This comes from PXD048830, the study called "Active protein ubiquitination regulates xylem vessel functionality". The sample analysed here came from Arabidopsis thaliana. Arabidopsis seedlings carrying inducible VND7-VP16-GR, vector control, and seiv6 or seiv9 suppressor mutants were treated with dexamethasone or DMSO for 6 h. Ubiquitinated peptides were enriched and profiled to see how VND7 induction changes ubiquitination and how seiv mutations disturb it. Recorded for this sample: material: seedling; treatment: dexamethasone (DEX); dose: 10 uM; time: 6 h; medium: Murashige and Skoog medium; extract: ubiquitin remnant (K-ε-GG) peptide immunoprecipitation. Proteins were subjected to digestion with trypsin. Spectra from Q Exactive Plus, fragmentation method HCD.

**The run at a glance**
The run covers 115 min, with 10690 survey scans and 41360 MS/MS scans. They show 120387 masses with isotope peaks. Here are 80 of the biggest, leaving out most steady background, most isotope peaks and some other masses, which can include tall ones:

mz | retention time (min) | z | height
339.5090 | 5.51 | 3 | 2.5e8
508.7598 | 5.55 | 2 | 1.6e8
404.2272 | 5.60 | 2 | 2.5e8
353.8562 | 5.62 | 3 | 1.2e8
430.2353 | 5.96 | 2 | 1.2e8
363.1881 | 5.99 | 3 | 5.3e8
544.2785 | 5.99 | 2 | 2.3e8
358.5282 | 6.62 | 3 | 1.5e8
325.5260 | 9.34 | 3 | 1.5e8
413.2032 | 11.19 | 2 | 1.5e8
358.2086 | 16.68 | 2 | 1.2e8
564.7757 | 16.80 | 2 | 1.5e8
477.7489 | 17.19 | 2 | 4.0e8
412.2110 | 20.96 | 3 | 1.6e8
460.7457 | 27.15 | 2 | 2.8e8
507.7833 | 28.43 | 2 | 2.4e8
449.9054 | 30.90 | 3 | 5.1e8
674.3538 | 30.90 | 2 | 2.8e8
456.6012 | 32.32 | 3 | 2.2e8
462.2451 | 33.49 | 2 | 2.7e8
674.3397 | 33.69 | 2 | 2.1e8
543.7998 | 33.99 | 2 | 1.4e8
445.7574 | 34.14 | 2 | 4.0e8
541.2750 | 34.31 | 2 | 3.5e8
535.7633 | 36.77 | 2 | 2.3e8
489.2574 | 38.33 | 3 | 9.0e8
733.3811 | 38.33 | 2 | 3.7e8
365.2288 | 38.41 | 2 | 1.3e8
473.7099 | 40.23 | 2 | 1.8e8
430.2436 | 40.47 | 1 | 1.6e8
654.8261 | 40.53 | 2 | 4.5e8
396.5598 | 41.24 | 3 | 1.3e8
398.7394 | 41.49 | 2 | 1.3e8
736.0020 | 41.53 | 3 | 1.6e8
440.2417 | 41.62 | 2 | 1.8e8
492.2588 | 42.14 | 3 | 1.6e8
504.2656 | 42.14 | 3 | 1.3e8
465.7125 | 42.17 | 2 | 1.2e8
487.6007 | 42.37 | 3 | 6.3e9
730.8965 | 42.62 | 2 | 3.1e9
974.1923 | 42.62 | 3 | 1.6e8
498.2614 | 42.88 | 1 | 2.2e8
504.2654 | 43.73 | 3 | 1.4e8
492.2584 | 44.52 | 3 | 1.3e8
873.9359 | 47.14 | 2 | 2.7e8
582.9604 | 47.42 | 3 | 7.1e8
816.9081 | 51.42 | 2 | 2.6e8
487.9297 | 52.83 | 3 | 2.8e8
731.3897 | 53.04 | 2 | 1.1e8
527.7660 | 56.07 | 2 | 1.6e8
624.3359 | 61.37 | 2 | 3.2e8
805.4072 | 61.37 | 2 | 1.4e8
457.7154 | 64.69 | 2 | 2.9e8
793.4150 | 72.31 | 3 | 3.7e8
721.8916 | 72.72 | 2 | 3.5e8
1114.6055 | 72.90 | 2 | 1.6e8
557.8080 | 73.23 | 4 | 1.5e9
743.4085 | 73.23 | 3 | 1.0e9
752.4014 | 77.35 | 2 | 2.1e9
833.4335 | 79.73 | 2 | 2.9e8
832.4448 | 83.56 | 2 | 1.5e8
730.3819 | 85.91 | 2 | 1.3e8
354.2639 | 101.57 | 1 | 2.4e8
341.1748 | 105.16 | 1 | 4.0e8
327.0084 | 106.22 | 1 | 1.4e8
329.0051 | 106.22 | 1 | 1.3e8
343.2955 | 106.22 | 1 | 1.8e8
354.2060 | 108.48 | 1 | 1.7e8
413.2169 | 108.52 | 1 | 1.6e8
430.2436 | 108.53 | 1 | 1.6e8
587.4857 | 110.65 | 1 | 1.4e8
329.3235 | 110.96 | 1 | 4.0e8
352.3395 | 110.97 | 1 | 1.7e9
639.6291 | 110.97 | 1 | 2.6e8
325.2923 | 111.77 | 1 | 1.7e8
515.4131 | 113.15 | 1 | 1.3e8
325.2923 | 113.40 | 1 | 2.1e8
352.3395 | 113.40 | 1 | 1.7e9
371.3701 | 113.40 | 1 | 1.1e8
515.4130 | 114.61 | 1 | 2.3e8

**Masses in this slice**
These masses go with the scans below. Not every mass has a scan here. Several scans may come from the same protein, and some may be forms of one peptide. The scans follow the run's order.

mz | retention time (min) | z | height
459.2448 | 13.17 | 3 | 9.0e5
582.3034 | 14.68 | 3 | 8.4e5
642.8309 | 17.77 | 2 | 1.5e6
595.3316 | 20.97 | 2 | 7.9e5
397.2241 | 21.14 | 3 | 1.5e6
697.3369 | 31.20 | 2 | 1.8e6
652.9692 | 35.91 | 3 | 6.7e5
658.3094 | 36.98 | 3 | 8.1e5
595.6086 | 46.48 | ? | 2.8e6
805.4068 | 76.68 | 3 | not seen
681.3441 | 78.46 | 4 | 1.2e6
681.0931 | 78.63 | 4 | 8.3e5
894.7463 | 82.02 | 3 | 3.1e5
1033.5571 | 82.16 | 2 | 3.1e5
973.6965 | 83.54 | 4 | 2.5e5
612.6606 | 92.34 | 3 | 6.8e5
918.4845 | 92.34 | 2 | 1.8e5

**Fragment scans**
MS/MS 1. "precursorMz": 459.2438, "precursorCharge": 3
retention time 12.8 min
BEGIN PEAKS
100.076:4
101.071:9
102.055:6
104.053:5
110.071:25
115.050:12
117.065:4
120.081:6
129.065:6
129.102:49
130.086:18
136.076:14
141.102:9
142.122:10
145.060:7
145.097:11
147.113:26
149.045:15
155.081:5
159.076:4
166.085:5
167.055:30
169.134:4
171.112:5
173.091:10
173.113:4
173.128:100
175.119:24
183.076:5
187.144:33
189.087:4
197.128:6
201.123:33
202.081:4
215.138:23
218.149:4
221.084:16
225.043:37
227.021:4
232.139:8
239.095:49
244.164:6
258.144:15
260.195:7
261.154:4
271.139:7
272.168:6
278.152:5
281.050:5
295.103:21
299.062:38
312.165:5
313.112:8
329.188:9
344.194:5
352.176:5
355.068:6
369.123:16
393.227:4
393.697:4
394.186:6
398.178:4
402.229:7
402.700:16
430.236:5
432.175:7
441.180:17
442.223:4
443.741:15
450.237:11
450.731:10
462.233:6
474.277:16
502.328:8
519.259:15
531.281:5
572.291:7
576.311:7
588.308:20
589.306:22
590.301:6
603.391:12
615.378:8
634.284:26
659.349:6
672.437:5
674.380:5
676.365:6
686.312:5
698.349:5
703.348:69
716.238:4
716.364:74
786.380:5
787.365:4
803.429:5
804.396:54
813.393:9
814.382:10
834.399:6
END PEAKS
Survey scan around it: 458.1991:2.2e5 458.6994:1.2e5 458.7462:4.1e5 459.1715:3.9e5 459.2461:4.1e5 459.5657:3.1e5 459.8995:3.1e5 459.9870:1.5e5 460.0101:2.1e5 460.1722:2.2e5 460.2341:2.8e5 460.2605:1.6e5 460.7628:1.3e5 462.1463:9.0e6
Fragment annotation: y5 (703.348); y6 (804.396); y1 (175.119); y4 (589.306); y6^2 (402.700); y3 (474.277); y7-H2O^2 (450.237); y7-NH3^2 (450.731); imm Q (101.071); y2 (232.139); y6-NH3^2 (394.186); y5-NH3 (686.312); y5^2 (352.176); y6-H2O (786.380); y6-H2O^2 (393.697); y6-NH3 (787.365)
Proposed peptide: NQITITNDK[+114.0429]GR selected as M+2 98%
From: Heat shock 70 kDa protein 5 (HSP70-5, Q9S9N1)

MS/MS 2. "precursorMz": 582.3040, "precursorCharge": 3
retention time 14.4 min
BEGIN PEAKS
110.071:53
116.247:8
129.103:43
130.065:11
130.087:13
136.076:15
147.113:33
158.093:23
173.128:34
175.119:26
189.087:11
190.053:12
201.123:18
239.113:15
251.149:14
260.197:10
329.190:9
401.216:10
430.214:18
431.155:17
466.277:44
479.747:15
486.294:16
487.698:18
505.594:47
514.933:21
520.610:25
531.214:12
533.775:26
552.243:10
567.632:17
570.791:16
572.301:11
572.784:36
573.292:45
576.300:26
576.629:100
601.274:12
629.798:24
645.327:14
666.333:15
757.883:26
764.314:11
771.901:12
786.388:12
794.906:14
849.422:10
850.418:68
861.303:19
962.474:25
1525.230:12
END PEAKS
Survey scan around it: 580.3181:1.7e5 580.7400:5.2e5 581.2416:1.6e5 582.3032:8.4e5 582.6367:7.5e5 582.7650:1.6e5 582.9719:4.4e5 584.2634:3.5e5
Fragment annotation: imm H (110.071); y1-H2O (129.103); y1 (147.113); b10^2 (629.798); b6^2 (430.214); y4 (486.294); b7^2 (479.747); b2 (251.149); y13-H2O^2 (794.906); y1-NH3 (130.087); y7 (786.388); y2 (260.197)
Proposed peptide: HLDNK[+114.0429]HVANDPELK selected as M+1 70%
From: Uncharacterized protein (At5g26850, F4K1C7), if the peptide is right

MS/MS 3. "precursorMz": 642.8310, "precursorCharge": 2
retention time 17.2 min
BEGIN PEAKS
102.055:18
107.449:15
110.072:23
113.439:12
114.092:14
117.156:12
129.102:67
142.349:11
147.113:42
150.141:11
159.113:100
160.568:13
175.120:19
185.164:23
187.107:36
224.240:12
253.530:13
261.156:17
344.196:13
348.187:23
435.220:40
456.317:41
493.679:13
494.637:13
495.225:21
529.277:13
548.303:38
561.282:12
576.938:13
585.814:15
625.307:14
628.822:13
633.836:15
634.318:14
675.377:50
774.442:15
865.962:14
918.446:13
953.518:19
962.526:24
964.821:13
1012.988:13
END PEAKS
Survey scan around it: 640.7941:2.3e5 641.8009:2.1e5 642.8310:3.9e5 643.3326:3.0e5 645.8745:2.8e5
Fragment annotation: y1-H2O (129.102); y1 (147.113); y4 (435.220); y5 (548.303); y3 (348.187); y2 (261.156); p-NH3^2 (634.318)
Proposed peptide: [-17.0265]-QPANTK[+114.0429]LSSNK 99%
From: Small ribosomal subunit protein eS8z (RPS8A, Q93VG5) (or a close relative)

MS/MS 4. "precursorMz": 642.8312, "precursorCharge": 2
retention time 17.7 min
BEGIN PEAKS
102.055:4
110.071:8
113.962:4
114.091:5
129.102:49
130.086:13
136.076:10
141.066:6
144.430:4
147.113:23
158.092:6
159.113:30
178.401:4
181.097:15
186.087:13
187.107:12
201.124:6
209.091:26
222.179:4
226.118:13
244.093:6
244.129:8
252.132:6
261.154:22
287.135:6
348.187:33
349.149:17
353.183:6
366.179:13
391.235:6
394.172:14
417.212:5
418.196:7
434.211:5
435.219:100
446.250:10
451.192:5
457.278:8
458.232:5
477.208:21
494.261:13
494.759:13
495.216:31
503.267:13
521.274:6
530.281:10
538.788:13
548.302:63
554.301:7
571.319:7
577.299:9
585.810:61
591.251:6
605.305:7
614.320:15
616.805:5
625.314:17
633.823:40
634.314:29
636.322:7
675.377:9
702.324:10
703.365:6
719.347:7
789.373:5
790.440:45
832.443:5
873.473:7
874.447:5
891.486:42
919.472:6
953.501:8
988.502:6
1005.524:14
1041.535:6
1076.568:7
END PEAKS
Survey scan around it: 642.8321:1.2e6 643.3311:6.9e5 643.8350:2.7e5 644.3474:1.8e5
The same precursor as scan 3. The peaks in common include scan 3's y1, y2, y3, y4 and y5.
Fragment annotation: y4 (435.219); y5 (548.302); y1-H2O (129.102); y6 (790.440); y7 (891.486); p-H2O^2 (633.823); y3 (348.187); b5 (495.216); p-NH3^2 (634.314); b2 (209.091); y1 (147.113); y2 (261.154); b5-H2O (477.208); a2 (181.097); y8 (1005.524); b4 (394.172); a4 (366.179); y8^2 (503.267); y8-NH3^2 (494.759); y1-NH3 (130.086); y8-H2O^2 (494.261); y9^2 (538.788); AN internal (186.087); y9-NH3^2 (530.281); y7^2 (446.250); y2-NH3 (244.129); TK[+114.0429]L internal (457.278); b6-H2O (719.347); y4-NH3 (418.196); NTK[+114.0429]L internal (571.319); y9 (1076.568); y7-H2O (873.473); a3 (252.132); LS internal (201.124); AN-CO internal (158.092); b8-H2O (919.472); ANT internal (287.135); y8-NH3 (988.502); y4-H2O (417.212); NTK[+114.0429] internal (458.232)
Proposed peptide: [-17.0265]-QPANTK[+114.0429]LSSNK 99%
From: Small ribosomal subunit protein eS8z (RPS8A, Q93VG5) (or a close relative)

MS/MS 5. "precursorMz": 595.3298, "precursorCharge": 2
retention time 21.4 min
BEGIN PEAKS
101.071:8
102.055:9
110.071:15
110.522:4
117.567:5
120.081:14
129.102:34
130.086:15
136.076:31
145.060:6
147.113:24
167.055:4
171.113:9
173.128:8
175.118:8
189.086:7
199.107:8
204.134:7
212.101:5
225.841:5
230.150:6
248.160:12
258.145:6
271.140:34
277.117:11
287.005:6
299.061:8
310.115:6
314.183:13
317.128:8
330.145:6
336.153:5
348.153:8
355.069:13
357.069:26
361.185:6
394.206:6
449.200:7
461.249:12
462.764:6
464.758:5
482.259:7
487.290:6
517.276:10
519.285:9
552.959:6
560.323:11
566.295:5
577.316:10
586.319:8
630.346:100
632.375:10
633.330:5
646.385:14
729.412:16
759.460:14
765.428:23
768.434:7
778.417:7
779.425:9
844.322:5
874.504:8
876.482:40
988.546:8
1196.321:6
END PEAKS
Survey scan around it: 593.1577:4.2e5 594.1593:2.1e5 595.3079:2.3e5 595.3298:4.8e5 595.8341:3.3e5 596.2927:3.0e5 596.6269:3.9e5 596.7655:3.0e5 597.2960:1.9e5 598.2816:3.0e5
Fragment annotation: y6 (630.346); y8 (876.482); y1-H2O (129.102); y1 (147.113); y7 (729.412); y1-NH3 (130.086); imm F (120.081); b2 (314.183); b3 (461.249); y2 (248.160); b4 (560.323); y5-H2O^2 (258.145); y2-H2O (230.150)
Proposed peptide: AK[+114.0429]FVPPTSTK 65%
From: Cytochrome B5 isoform D (CYTB5-D, Q9ZWT2), if the peptide is right

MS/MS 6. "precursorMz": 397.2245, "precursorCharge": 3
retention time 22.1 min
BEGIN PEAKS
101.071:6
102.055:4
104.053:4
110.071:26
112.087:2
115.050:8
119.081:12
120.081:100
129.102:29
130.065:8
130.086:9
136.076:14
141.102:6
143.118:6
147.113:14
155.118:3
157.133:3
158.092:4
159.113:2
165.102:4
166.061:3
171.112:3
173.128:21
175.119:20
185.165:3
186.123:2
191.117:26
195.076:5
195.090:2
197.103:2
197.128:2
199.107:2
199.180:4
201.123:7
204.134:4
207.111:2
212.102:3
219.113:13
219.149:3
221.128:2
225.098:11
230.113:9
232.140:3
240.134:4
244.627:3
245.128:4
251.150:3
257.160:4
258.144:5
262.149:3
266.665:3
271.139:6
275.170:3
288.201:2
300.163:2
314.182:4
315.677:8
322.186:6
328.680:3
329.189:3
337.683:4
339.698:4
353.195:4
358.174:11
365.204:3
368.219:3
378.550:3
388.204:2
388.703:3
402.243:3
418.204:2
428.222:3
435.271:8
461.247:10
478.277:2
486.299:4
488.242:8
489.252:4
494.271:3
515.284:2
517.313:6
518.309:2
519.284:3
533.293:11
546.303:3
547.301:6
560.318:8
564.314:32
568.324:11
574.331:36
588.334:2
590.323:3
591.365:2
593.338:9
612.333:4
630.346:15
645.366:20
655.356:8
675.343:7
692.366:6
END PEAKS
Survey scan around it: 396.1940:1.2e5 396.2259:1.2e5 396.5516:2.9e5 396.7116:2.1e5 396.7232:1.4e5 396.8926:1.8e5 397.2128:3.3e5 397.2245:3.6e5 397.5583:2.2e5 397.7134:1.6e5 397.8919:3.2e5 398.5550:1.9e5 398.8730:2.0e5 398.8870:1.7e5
Fragment annotation: imm F (120.081); y1-H2O (129.102); y6 (630.346); y1 (147.113); y5 (533.293); b3 (461.247); y1-NH3 (130.086); b4 (560.318); y6^2 (315.677); y5-H2O^2 (258.144); b2 (314.182); y6-H2O (612.333); b5^2 (329.189); y5-H2O (515.284)
Proposed peptide: AK[+114.0429]FVPPTSTK 60%
From: Cytochrome B5 isoform D (CYTB5-D, Q9ZWT2), if the peptide is right

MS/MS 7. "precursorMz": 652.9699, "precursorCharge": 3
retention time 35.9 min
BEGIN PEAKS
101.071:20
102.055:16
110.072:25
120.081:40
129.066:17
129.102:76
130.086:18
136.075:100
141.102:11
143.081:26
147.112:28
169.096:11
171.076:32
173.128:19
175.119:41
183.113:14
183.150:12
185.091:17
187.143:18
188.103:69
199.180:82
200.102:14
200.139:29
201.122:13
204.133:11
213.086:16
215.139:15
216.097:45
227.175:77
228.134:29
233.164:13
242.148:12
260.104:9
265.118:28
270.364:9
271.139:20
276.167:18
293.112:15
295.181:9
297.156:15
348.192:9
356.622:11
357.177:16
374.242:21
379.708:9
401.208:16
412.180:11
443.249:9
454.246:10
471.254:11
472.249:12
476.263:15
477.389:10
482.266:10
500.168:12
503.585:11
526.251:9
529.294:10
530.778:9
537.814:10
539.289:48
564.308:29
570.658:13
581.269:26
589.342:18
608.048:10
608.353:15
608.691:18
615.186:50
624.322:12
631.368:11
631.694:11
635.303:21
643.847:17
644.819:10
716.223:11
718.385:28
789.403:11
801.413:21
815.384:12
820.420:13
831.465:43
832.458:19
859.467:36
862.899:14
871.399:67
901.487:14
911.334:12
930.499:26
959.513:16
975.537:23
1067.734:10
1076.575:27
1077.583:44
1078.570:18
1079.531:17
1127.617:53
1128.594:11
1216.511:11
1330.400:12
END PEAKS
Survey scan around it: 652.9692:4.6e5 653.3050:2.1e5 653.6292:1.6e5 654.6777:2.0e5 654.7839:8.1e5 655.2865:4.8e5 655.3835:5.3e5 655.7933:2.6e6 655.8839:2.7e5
Fragment annotation: a2 (188.103); y15^2 (871.399); y9 (1127.617); PDGDDD internal (615.186); b2 (216.097); y6 (831.465); y1 (175.119); y9^2 (564.308); y5 (718.385); y15^3 (581.269); imm Q (101.071); y2 (276.167); y4 (589.342); imm E (102.055); y7 (959.513); PAQ internal (297.156); y15-NH3^2 (862.899); y7-H2O^2 (471.254); DPAQ internal (412.180)
Proposed peptide: NTPDGDDDPAQLEK[+114.0429]ATR 99%
From: Tetratricopeptide repeat (TPR)-like superfamily protein (TPR8, F4JG03)

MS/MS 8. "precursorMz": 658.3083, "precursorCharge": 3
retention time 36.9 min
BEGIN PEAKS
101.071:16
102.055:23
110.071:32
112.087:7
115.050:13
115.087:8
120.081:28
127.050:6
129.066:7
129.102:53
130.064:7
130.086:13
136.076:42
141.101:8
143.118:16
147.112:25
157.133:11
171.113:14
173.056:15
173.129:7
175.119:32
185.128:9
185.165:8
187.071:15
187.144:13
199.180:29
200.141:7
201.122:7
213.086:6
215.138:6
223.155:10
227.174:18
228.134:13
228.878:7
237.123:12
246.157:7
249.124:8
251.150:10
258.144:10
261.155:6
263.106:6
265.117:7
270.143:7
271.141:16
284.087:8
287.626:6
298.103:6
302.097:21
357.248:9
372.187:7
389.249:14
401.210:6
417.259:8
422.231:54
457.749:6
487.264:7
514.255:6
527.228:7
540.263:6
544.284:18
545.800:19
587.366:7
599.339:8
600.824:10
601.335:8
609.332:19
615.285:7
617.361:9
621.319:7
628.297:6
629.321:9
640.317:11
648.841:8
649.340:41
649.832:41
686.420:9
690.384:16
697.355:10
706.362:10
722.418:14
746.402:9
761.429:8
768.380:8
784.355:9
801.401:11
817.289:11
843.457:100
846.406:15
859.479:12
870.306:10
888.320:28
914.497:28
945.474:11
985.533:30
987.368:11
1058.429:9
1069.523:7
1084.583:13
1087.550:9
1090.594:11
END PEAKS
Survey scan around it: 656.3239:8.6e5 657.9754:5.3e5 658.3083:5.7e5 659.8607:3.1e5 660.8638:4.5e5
Fragment annotation: y6 (843.457); y6^2 (422.231); y1-H2O (129.102); y8 (985.533); y7 (914.497); b9 (888.320); y1 (147.112); imm E (102.055); b3 (302.097); b2 (173.056); y2 (389.249); y1-NH3 (130.086); y9 (1084.583); b8 (817.289); b9-H2O (870.306); PEEVK[+114.0429] internal (697.355); y5 (746.402); y4 (617.361); b11 (1058.429); b3-H2O (284.087); y7^2 (457.749)
Proposed peptide: DGEEGEEAAVAAPEEVK[+114.0429]K selected as M+1 99%
From: Small ribosomal subunit protein eS8z (RPS8A, Q93VG5)

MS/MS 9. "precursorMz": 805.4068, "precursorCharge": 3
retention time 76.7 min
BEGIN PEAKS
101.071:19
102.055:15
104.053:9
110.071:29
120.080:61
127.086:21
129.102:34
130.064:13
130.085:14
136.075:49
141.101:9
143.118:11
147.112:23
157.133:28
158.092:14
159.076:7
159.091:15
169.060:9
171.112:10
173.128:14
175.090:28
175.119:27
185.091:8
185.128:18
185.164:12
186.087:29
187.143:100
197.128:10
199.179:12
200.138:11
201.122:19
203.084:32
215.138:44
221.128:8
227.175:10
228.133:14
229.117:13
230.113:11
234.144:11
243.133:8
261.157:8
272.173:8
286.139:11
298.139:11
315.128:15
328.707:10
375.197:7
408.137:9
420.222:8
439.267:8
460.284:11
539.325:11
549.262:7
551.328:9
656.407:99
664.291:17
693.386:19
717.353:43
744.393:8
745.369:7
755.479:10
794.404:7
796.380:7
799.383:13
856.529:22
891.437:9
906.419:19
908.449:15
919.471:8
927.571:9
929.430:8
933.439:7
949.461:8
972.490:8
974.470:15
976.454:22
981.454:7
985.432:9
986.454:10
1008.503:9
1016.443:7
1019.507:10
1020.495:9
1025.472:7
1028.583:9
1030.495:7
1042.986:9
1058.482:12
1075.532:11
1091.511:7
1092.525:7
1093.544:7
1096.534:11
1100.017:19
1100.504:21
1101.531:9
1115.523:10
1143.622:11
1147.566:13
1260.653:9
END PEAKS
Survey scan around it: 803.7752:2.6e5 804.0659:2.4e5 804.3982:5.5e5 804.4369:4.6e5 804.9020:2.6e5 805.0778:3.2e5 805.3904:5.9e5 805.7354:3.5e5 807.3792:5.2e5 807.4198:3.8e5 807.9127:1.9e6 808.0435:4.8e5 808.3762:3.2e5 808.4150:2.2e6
Fragment annotation: y5 (656.407); imm Y (136.075); y1-H2O (129.102); b2 (203.084); a2 (175.090); y1 (147.112); y7 (856.529); y2-NH3 (201.122); imm E (102.055); y1-NH3 (130.085); p-NH3^3 (799.383); y10 (1143.622); y2-H2O (200.138); y3 (460.284); GDI internal (286.139); y5^2 (328.707); y6 (755.479); y8 (927.571); b8 (985.432); DEY internal (408.137); imm M (104.053); PVK[+114.0429] internal (439.267)
Proposed peptide: AMLDEYYVGDIDTATVPVK[+114.0429]AK selected as M+1 90%
From: Cytochrome B5 isoform D (CYTB5-D, Q9ZWT2)

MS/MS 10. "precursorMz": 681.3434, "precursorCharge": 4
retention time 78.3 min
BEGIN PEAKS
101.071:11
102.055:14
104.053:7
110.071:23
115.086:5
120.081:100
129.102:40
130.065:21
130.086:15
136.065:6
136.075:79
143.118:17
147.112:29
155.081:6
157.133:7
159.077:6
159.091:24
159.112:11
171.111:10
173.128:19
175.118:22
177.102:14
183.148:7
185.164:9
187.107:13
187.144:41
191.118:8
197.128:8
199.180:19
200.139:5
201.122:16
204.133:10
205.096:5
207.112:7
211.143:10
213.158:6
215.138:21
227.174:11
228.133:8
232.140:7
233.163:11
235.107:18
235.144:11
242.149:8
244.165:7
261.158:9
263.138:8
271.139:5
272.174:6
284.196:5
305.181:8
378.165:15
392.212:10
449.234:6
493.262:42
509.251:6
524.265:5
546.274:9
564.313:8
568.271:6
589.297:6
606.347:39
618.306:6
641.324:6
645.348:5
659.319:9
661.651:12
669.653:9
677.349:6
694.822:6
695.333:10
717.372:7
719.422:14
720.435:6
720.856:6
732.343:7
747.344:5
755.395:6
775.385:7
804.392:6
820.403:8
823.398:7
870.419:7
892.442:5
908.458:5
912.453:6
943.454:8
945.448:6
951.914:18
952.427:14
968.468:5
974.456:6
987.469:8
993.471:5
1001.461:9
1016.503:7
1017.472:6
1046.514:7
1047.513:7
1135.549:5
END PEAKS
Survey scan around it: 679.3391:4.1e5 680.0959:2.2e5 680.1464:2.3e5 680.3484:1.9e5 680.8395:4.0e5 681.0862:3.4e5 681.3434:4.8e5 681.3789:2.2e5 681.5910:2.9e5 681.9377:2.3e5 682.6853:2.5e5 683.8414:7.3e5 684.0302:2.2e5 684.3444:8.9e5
Fragment annotation: imm F (120.081); imm Y (136.075); y5 (493.262); y1-H2O (129.102); y6 (606.347); y1 (147.112); imm H (110.071); b3 (378.165); y1-NH3 (130.086); y7 (719.422); imm E (102.055); y2-NH3 (187.107); a2 (235.144); y4 (392.212); y2 (204.133); b17^2 (1001.461); y3 (305.181); b2 (263.138); y15^3 (509.251); b9-H2O^2 (589.297)
Proposed peptide: VYDVTK[+114.0429]FLDDHPGGDEVILTSTGK selected as M+2 90%
From: Cytochrome B5 isoform D (CYTB5-D, Q9ZWT2)

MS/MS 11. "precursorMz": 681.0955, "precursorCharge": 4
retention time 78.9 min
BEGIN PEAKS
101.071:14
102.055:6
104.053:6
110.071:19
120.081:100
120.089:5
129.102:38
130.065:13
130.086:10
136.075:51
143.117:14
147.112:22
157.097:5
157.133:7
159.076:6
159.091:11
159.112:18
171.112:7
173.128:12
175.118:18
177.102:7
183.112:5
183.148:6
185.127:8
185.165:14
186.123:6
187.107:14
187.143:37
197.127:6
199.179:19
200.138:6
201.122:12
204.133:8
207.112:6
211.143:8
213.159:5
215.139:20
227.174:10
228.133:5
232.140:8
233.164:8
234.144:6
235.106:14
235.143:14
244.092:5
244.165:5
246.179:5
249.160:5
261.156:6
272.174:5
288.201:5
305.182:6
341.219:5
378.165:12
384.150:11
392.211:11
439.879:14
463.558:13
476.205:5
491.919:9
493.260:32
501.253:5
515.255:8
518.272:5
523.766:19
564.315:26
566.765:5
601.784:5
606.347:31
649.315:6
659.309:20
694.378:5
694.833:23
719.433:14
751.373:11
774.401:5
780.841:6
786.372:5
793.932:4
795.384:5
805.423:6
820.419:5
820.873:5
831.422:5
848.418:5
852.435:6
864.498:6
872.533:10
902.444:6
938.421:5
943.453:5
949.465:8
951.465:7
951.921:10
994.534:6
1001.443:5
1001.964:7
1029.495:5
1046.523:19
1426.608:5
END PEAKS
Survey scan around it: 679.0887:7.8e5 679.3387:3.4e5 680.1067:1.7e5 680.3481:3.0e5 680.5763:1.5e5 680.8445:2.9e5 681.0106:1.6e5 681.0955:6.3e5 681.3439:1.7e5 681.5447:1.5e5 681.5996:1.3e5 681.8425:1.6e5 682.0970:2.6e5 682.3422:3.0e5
Fragment annotation: imm F (120.081); imm Y (136.075); y1-H2O (129.102); y5 (493.260); y6 (606.347); y1 (147.112); imm H (110.071); a2 (235.143); y7 (719.433); y2-NH3 (187.107); b3 (378.165); y4 (392.211); b16^2 (951.921); y1-NH3 (130.086); y2 (204.133); b7-H2O (949.465); imm E (102.055); y2-H2O (186.123); y3 (305.182); b14-H2O^2 (820.873); b6 (820.419)
Proposed peptide: VYDVTK[+114.0429]FLDDHPGGDEVILTSTGK selected as M+1 90%
From: Cytochrome B5 isoform D (CYTB5-D, Q9ZWT2)

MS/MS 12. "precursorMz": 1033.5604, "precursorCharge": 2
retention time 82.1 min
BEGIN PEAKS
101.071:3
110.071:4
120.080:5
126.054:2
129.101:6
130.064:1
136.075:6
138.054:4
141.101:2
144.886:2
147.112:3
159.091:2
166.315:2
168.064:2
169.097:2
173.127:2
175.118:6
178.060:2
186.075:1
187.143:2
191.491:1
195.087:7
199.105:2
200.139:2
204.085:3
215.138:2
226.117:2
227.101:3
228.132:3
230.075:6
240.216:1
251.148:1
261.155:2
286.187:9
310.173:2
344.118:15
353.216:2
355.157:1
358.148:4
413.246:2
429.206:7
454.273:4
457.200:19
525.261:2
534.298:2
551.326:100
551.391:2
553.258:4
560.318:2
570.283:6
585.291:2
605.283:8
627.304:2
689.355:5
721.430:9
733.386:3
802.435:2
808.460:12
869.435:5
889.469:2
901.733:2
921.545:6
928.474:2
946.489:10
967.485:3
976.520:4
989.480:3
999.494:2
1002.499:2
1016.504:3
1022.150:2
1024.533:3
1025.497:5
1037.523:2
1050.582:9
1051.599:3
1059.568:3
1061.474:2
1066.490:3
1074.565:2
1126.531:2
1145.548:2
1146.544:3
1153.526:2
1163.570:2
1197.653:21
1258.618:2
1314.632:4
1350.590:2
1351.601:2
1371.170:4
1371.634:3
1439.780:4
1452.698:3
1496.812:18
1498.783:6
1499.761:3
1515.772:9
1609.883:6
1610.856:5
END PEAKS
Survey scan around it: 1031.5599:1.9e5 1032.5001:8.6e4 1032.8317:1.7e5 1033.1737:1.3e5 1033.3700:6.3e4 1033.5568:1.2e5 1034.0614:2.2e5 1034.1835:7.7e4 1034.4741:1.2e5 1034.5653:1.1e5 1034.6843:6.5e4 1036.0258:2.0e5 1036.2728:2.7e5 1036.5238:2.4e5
Fragment annotation: b4 (457.200); y13 (1496.812); b3 (344.118); b17^2 (946.489); a4 (429.206); b2 (230.075); y14 (1609.883); b5 (570.283); y1 (175.118); imm F (120.080); b5-NH3 (553.258); y12 (1439.780); p-H2O^2 (1024.533); LK[+114.0429]G internal (413.246); b6 (627.304)
Proposed peptide: DNNLLGTFELK[+114.0429]GIPPAPR 35%
From: Heat shock 70 kDa protein 5 (HSP70-5, Q9S9N1), if the peptide is right

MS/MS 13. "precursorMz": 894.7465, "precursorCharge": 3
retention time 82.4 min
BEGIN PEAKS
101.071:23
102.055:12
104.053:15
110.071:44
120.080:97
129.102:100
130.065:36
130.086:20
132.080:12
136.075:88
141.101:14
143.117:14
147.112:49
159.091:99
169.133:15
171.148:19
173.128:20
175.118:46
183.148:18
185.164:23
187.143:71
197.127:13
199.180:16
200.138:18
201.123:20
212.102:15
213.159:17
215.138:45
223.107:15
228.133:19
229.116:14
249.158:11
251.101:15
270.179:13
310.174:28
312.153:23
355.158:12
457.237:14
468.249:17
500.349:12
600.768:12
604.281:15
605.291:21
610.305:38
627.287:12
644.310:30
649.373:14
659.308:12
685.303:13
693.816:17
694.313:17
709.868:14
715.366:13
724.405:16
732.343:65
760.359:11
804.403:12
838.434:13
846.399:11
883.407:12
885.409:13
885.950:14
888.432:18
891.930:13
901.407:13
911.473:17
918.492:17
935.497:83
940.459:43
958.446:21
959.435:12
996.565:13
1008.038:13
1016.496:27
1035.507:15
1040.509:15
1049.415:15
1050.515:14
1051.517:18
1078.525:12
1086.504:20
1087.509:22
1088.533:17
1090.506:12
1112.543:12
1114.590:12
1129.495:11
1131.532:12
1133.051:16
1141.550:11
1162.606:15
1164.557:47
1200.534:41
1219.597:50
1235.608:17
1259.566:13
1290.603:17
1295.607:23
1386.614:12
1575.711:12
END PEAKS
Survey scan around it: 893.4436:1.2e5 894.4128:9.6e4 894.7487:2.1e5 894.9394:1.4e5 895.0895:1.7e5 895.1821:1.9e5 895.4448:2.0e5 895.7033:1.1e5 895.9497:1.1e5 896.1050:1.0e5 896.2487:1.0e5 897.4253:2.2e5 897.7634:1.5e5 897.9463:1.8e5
Fragment annotation: y1-H2O (129.102); imm W (159.091); imm F (120.080); imm Y (136.075); y8 (935.497); b6 (732.343); y1 (147.112); y10 (1164.557); imm H (110.071); b10 (1200.534); y2 (310.174); imm Q (101.071); y11 (1295.607); b9 isotope (1087.509); b8 (958.446); b9 (1086.504); y1-NH3 (130.086); y9 isotope (1051.517); y8^2 (468.249); b11^2 isotope (694.313); b11^2 (693.816); y21^2 (1290.603); y6 (724.405); b5 (604.281); imm M (104.053); y3 (457.237); b4^2 (229.116); y9 (1050.515); b11-NH3^2 (685.303); y7 (838.434); b21-NH3^2 (1259.566); b11 (1386.614); imm E (102.055); b10^2 (600.768); QPE internal (355.158)
Proposed peptide: TAFHFQPEQNWMNDPNGPLFYK selected as M+1 99%
From: Acid beta-fructofuranosidase 4, vacuolar (BFRUCT4, Q39041)

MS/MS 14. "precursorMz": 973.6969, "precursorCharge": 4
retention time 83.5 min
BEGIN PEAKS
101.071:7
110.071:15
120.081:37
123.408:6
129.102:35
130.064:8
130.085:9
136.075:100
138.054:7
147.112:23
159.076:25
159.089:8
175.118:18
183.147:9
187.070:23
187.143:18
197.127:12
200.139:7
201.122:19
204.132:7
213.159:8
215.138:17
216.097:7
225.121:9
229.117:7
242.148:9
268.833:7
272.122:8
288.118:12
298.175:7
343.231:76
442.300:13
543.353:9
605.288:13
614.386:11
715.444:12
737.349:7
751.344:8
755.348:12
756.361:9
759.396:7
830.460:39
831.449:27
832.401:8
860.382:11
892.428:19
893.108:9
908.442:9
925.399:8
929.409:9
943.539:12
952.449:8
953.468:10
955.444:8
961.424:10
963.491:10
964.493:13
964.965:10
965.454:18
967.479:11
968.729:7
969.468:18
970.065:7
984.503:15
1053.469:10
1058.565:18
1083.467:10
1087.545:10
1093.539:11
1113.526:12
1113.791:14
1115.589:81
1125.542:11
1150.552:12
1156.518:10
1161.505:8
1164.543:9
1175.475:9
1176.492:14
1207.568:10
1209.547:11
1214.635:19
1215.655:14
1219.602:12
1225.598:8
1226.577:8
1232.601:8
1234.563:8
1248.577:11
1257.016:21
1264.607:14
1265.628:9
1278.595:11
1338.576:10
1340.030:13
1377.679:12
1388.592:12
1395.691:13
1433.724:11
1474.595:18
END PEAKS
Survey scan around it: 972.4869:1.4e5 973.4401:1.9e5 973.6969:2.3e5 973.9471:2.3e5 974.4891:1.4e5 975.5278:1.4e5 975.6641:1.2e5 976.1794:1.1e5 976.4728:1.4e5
Fragment annotation: imm Y (136.075); y11 (1115.589); y3 (343.231); y8 (830.460); imm F (120.081); y1-H2O (129.102); a2 (159.076); b2 (187.070); y1 (147.112); b22^2 (1257.016); y10 (1058.565); imm H (110.071); y4 (442.300); b3 (288.118); y9 (943.539); y6 (614.386); b19^2 (1053.469); b21^2 (1175.475); y1-NH3 (130.085); y5 (543.353); DVG internal (272.122); TVP internal (298.175)
Proposed peptide: DATDDFEDVGHSSTAK[+114.0429]AMLDEYYVGDIDTATVPVK selected as M+2 90%
From: Cytochrome B5 isoform D (CYTB5-D, Q9ZWT2)

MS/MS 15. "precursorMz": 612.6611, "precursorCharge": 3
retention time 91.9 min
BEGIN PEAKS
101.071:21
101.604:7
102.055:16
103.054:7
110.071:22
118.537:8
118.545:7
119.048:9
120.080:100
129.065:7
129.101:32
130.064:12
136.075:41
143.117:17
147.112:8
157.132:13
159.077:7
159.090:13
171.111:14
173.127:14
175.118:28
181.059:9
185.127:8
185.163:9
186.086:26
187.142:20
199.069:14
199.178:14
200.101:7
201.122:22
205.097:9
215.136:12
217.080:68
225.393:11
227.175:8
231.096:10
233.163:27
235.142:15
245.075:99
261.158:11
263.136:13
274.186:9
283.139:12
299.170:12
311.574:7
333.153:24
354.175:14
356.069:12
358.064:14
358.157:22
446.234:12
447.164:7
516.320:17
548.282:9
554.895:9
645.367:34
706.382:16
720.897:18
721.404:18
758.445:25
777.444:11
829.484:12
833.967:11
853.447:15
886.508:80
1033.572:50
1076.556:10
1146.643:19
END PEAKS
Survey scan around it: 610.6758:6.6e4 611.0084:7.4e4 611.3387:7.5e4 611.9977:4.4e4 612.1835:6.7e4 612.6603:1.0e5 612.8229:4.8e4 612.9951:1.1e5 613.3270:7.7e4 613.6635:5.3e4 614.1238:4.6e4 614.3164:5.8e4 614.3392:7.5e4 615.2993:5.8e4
Fragment annotation: imm F (120.080); b2 (245.075); y7 (886.508); a2 (217.080); y8 (1033.572); y4 (645.367); y1 (175.118); LF-CO internal (233.163); GQ internal (186.086); y5 (758.445); FGQ internal (333.153); b3 (358.157); imm Q (101.071); y9 (1146.643); y3 (516.320); imm E (102.055); AL-CO internal (157.132); LFGQ internal (446.234); y6 (829.484); GQL internal (299.170); LF internal (261.158); y2 (274.186); FG internal (205.097); AL internal (185.127); GA internal (129.065)
Proposed peptide: DELFGQLFGALEK[+114.0429]VR 99%
From: Tetratricopeptide repeat (TPR)-like superfamily protein (TPR8, F4JG03)

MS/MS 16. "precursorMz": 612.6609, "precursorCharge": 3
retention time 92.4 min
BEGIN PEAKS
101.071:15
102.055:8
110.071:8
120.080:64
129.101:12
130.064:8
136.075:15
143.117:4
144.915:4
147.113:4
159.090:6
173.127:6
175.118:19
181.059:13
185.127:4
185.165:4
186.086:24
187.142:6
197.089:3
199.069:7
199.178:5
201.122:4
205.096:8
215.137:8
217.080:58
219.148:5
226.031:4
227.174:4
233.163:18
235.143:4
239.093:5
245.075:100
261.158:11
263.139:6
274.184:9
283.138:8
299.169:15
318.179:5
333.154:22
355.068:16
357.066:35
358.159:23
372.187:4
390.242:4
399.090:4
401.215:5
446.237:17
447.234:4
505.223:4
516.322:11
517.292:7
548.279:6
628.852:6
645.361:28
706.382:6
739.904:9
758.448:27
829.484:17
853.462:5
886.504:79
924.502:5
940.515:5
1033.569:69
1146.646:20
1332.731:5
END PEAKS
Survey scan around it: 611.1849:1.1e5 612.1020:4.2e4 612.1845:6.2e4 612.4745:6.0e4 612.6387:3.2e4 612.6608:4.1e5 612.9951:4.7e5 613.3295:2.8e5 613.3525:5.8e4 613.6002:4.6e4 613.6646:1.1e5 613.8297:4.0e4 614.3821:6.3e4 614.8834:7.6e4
The same precursor as scan 15. Recurring here: scan 15's y2, y3, y4, y5, y6, y7, y8 and y9.
Fragment annotation: b2 (245.075); y7 (886.504); y8 (1033.569); imm F (120.080); a2 (217.080); y4 (645.361); y5 (758.448); GQ internal (186.086); b3 (358.159); FGQ internal (333.154); y9 (1146.646); y1 (175.118); LF-CO internal (233.163); y6 (829.484); LFGQ internal (446.237); imm Q (101.071); GQL internal (299.169); LF internal (261.158); y3 (516.322); y12^2 (739.904); y2 (274.184); FG internal (205.096); imm E (102.055); y8^2 (517.292); y10-H2O^2 (628.852); LFG internal (318.179); EK[+114.0429] internal (372.187); b4 (505.223); AL internal (185.127)
Proposed peptide: DELFGQLFGALEK[+114.0429]VR 99%
From: Tetratricopeptide repeat (TPR)-like superfamily protein (TPR8, F4JG03)

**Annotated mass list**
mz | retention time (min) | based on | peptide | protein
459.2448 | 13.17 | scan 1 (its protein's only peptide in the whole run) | NQITITNDK[+114.0429]GR selected as M+2 | HSP70-5 (rests on one peptide)
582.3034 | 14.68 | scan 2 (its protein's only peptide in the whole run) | HLDNK[+114.0429]HVANDPELK selected as M+1 (uncertain) | Uncharacterized protein (F4K1C7), if the peptide is right (rests on one peptide)
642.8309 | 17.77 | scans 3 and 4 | [-17.0265]-QPANTK[+114.0429]LSSNK | RPS8A (or a close relative)
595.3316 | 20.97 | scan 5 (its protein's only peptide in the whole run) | AK[+114.0429]FVPPTSTK (uncertain) | CYTB5-D, if the peptide is right (rests on one peptide)
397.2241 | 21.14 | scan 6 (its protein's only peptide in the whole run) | AK[+114.0429]FVPPTSTK (uncertain) | CYTB5-D, if the peptide is right (rests on one peptide)
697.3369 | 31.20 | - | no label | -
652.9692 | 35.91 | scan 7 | NTPDGDDDPAQLEK[+114.0429]ATR | TPR8
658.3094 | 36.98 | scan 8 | DGEEGEEAAVAAPEEVK[+114.0429]K selected as M+1 | RPS8A
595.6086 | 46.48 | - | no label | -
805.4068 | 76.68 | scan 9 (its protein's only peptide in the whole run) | AMLDEYYVGDIDTATVPVK[+114.0429]AK selected as M+1 | CYTB5-D (rests on one peptide)
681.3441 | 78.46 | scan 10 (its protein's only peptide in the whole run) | VYDVTK[+114.0429]FLDDHPGGDEVILTSTGK selected as M+2 | CYTB5-D (rests on one peptide)
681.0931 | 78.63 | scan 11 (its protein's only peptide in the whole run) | VYDVTK[+114.0429]FLDDHPGGDEVILTSTGK selected as M+1 | CYTB5-D (rests on one peptide)
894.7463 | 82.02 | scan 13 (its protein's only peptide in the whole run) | TAFHFQPEQNWMNDPNGPLFYK selected as M+1 | BFRUCT4 (rests on one peptide)
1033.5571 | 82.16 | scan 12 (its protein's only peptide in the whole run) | DNNLLGTFELK[+114.0429]GIPPAPR (only a guess) | HSP70-5, if the peptide is right (rests on one peptide)
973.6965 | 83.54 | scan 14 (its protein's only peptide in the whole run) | DATDDFEDVGHSSTAK[+114.0429]AMLDEYYVGDIDTATVPVK selected as M+2 | CYTB5-D (rests on one peptide)
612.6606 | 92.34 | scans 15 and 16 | DELFGQLFGALEK[+114.0429]VR | TPR8
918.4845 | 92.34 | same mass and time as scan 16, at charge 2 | DELFGQLFGALEK[+114.0429]VR | TPR8

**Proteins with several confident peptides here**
- Scans 3, 4 and 8: 2 peptides of Small ribosomal subunit protein eS8z (RPS8A, Q93VG5). These scans cover residues 32-42 and 135-152 of its 222 residues. 1 of the peptides could also come from a close relative.
- Scans 7, 15 and 16: 2 peptides of Tetratricopeptide repeat (TPR)-like superfamily protein (TPR8, F4JG03). These scans cover residues 118-132 and 136-152 of its 427 residues.
- Scans 9, 10, 11 and 14: 3 peptides of Cytochrome B5 isoform D (CYTB5-D, Q9ZWT2). These scans cover residues 30-90 of its 140 residues. Scans 5 and 6 may belong here too.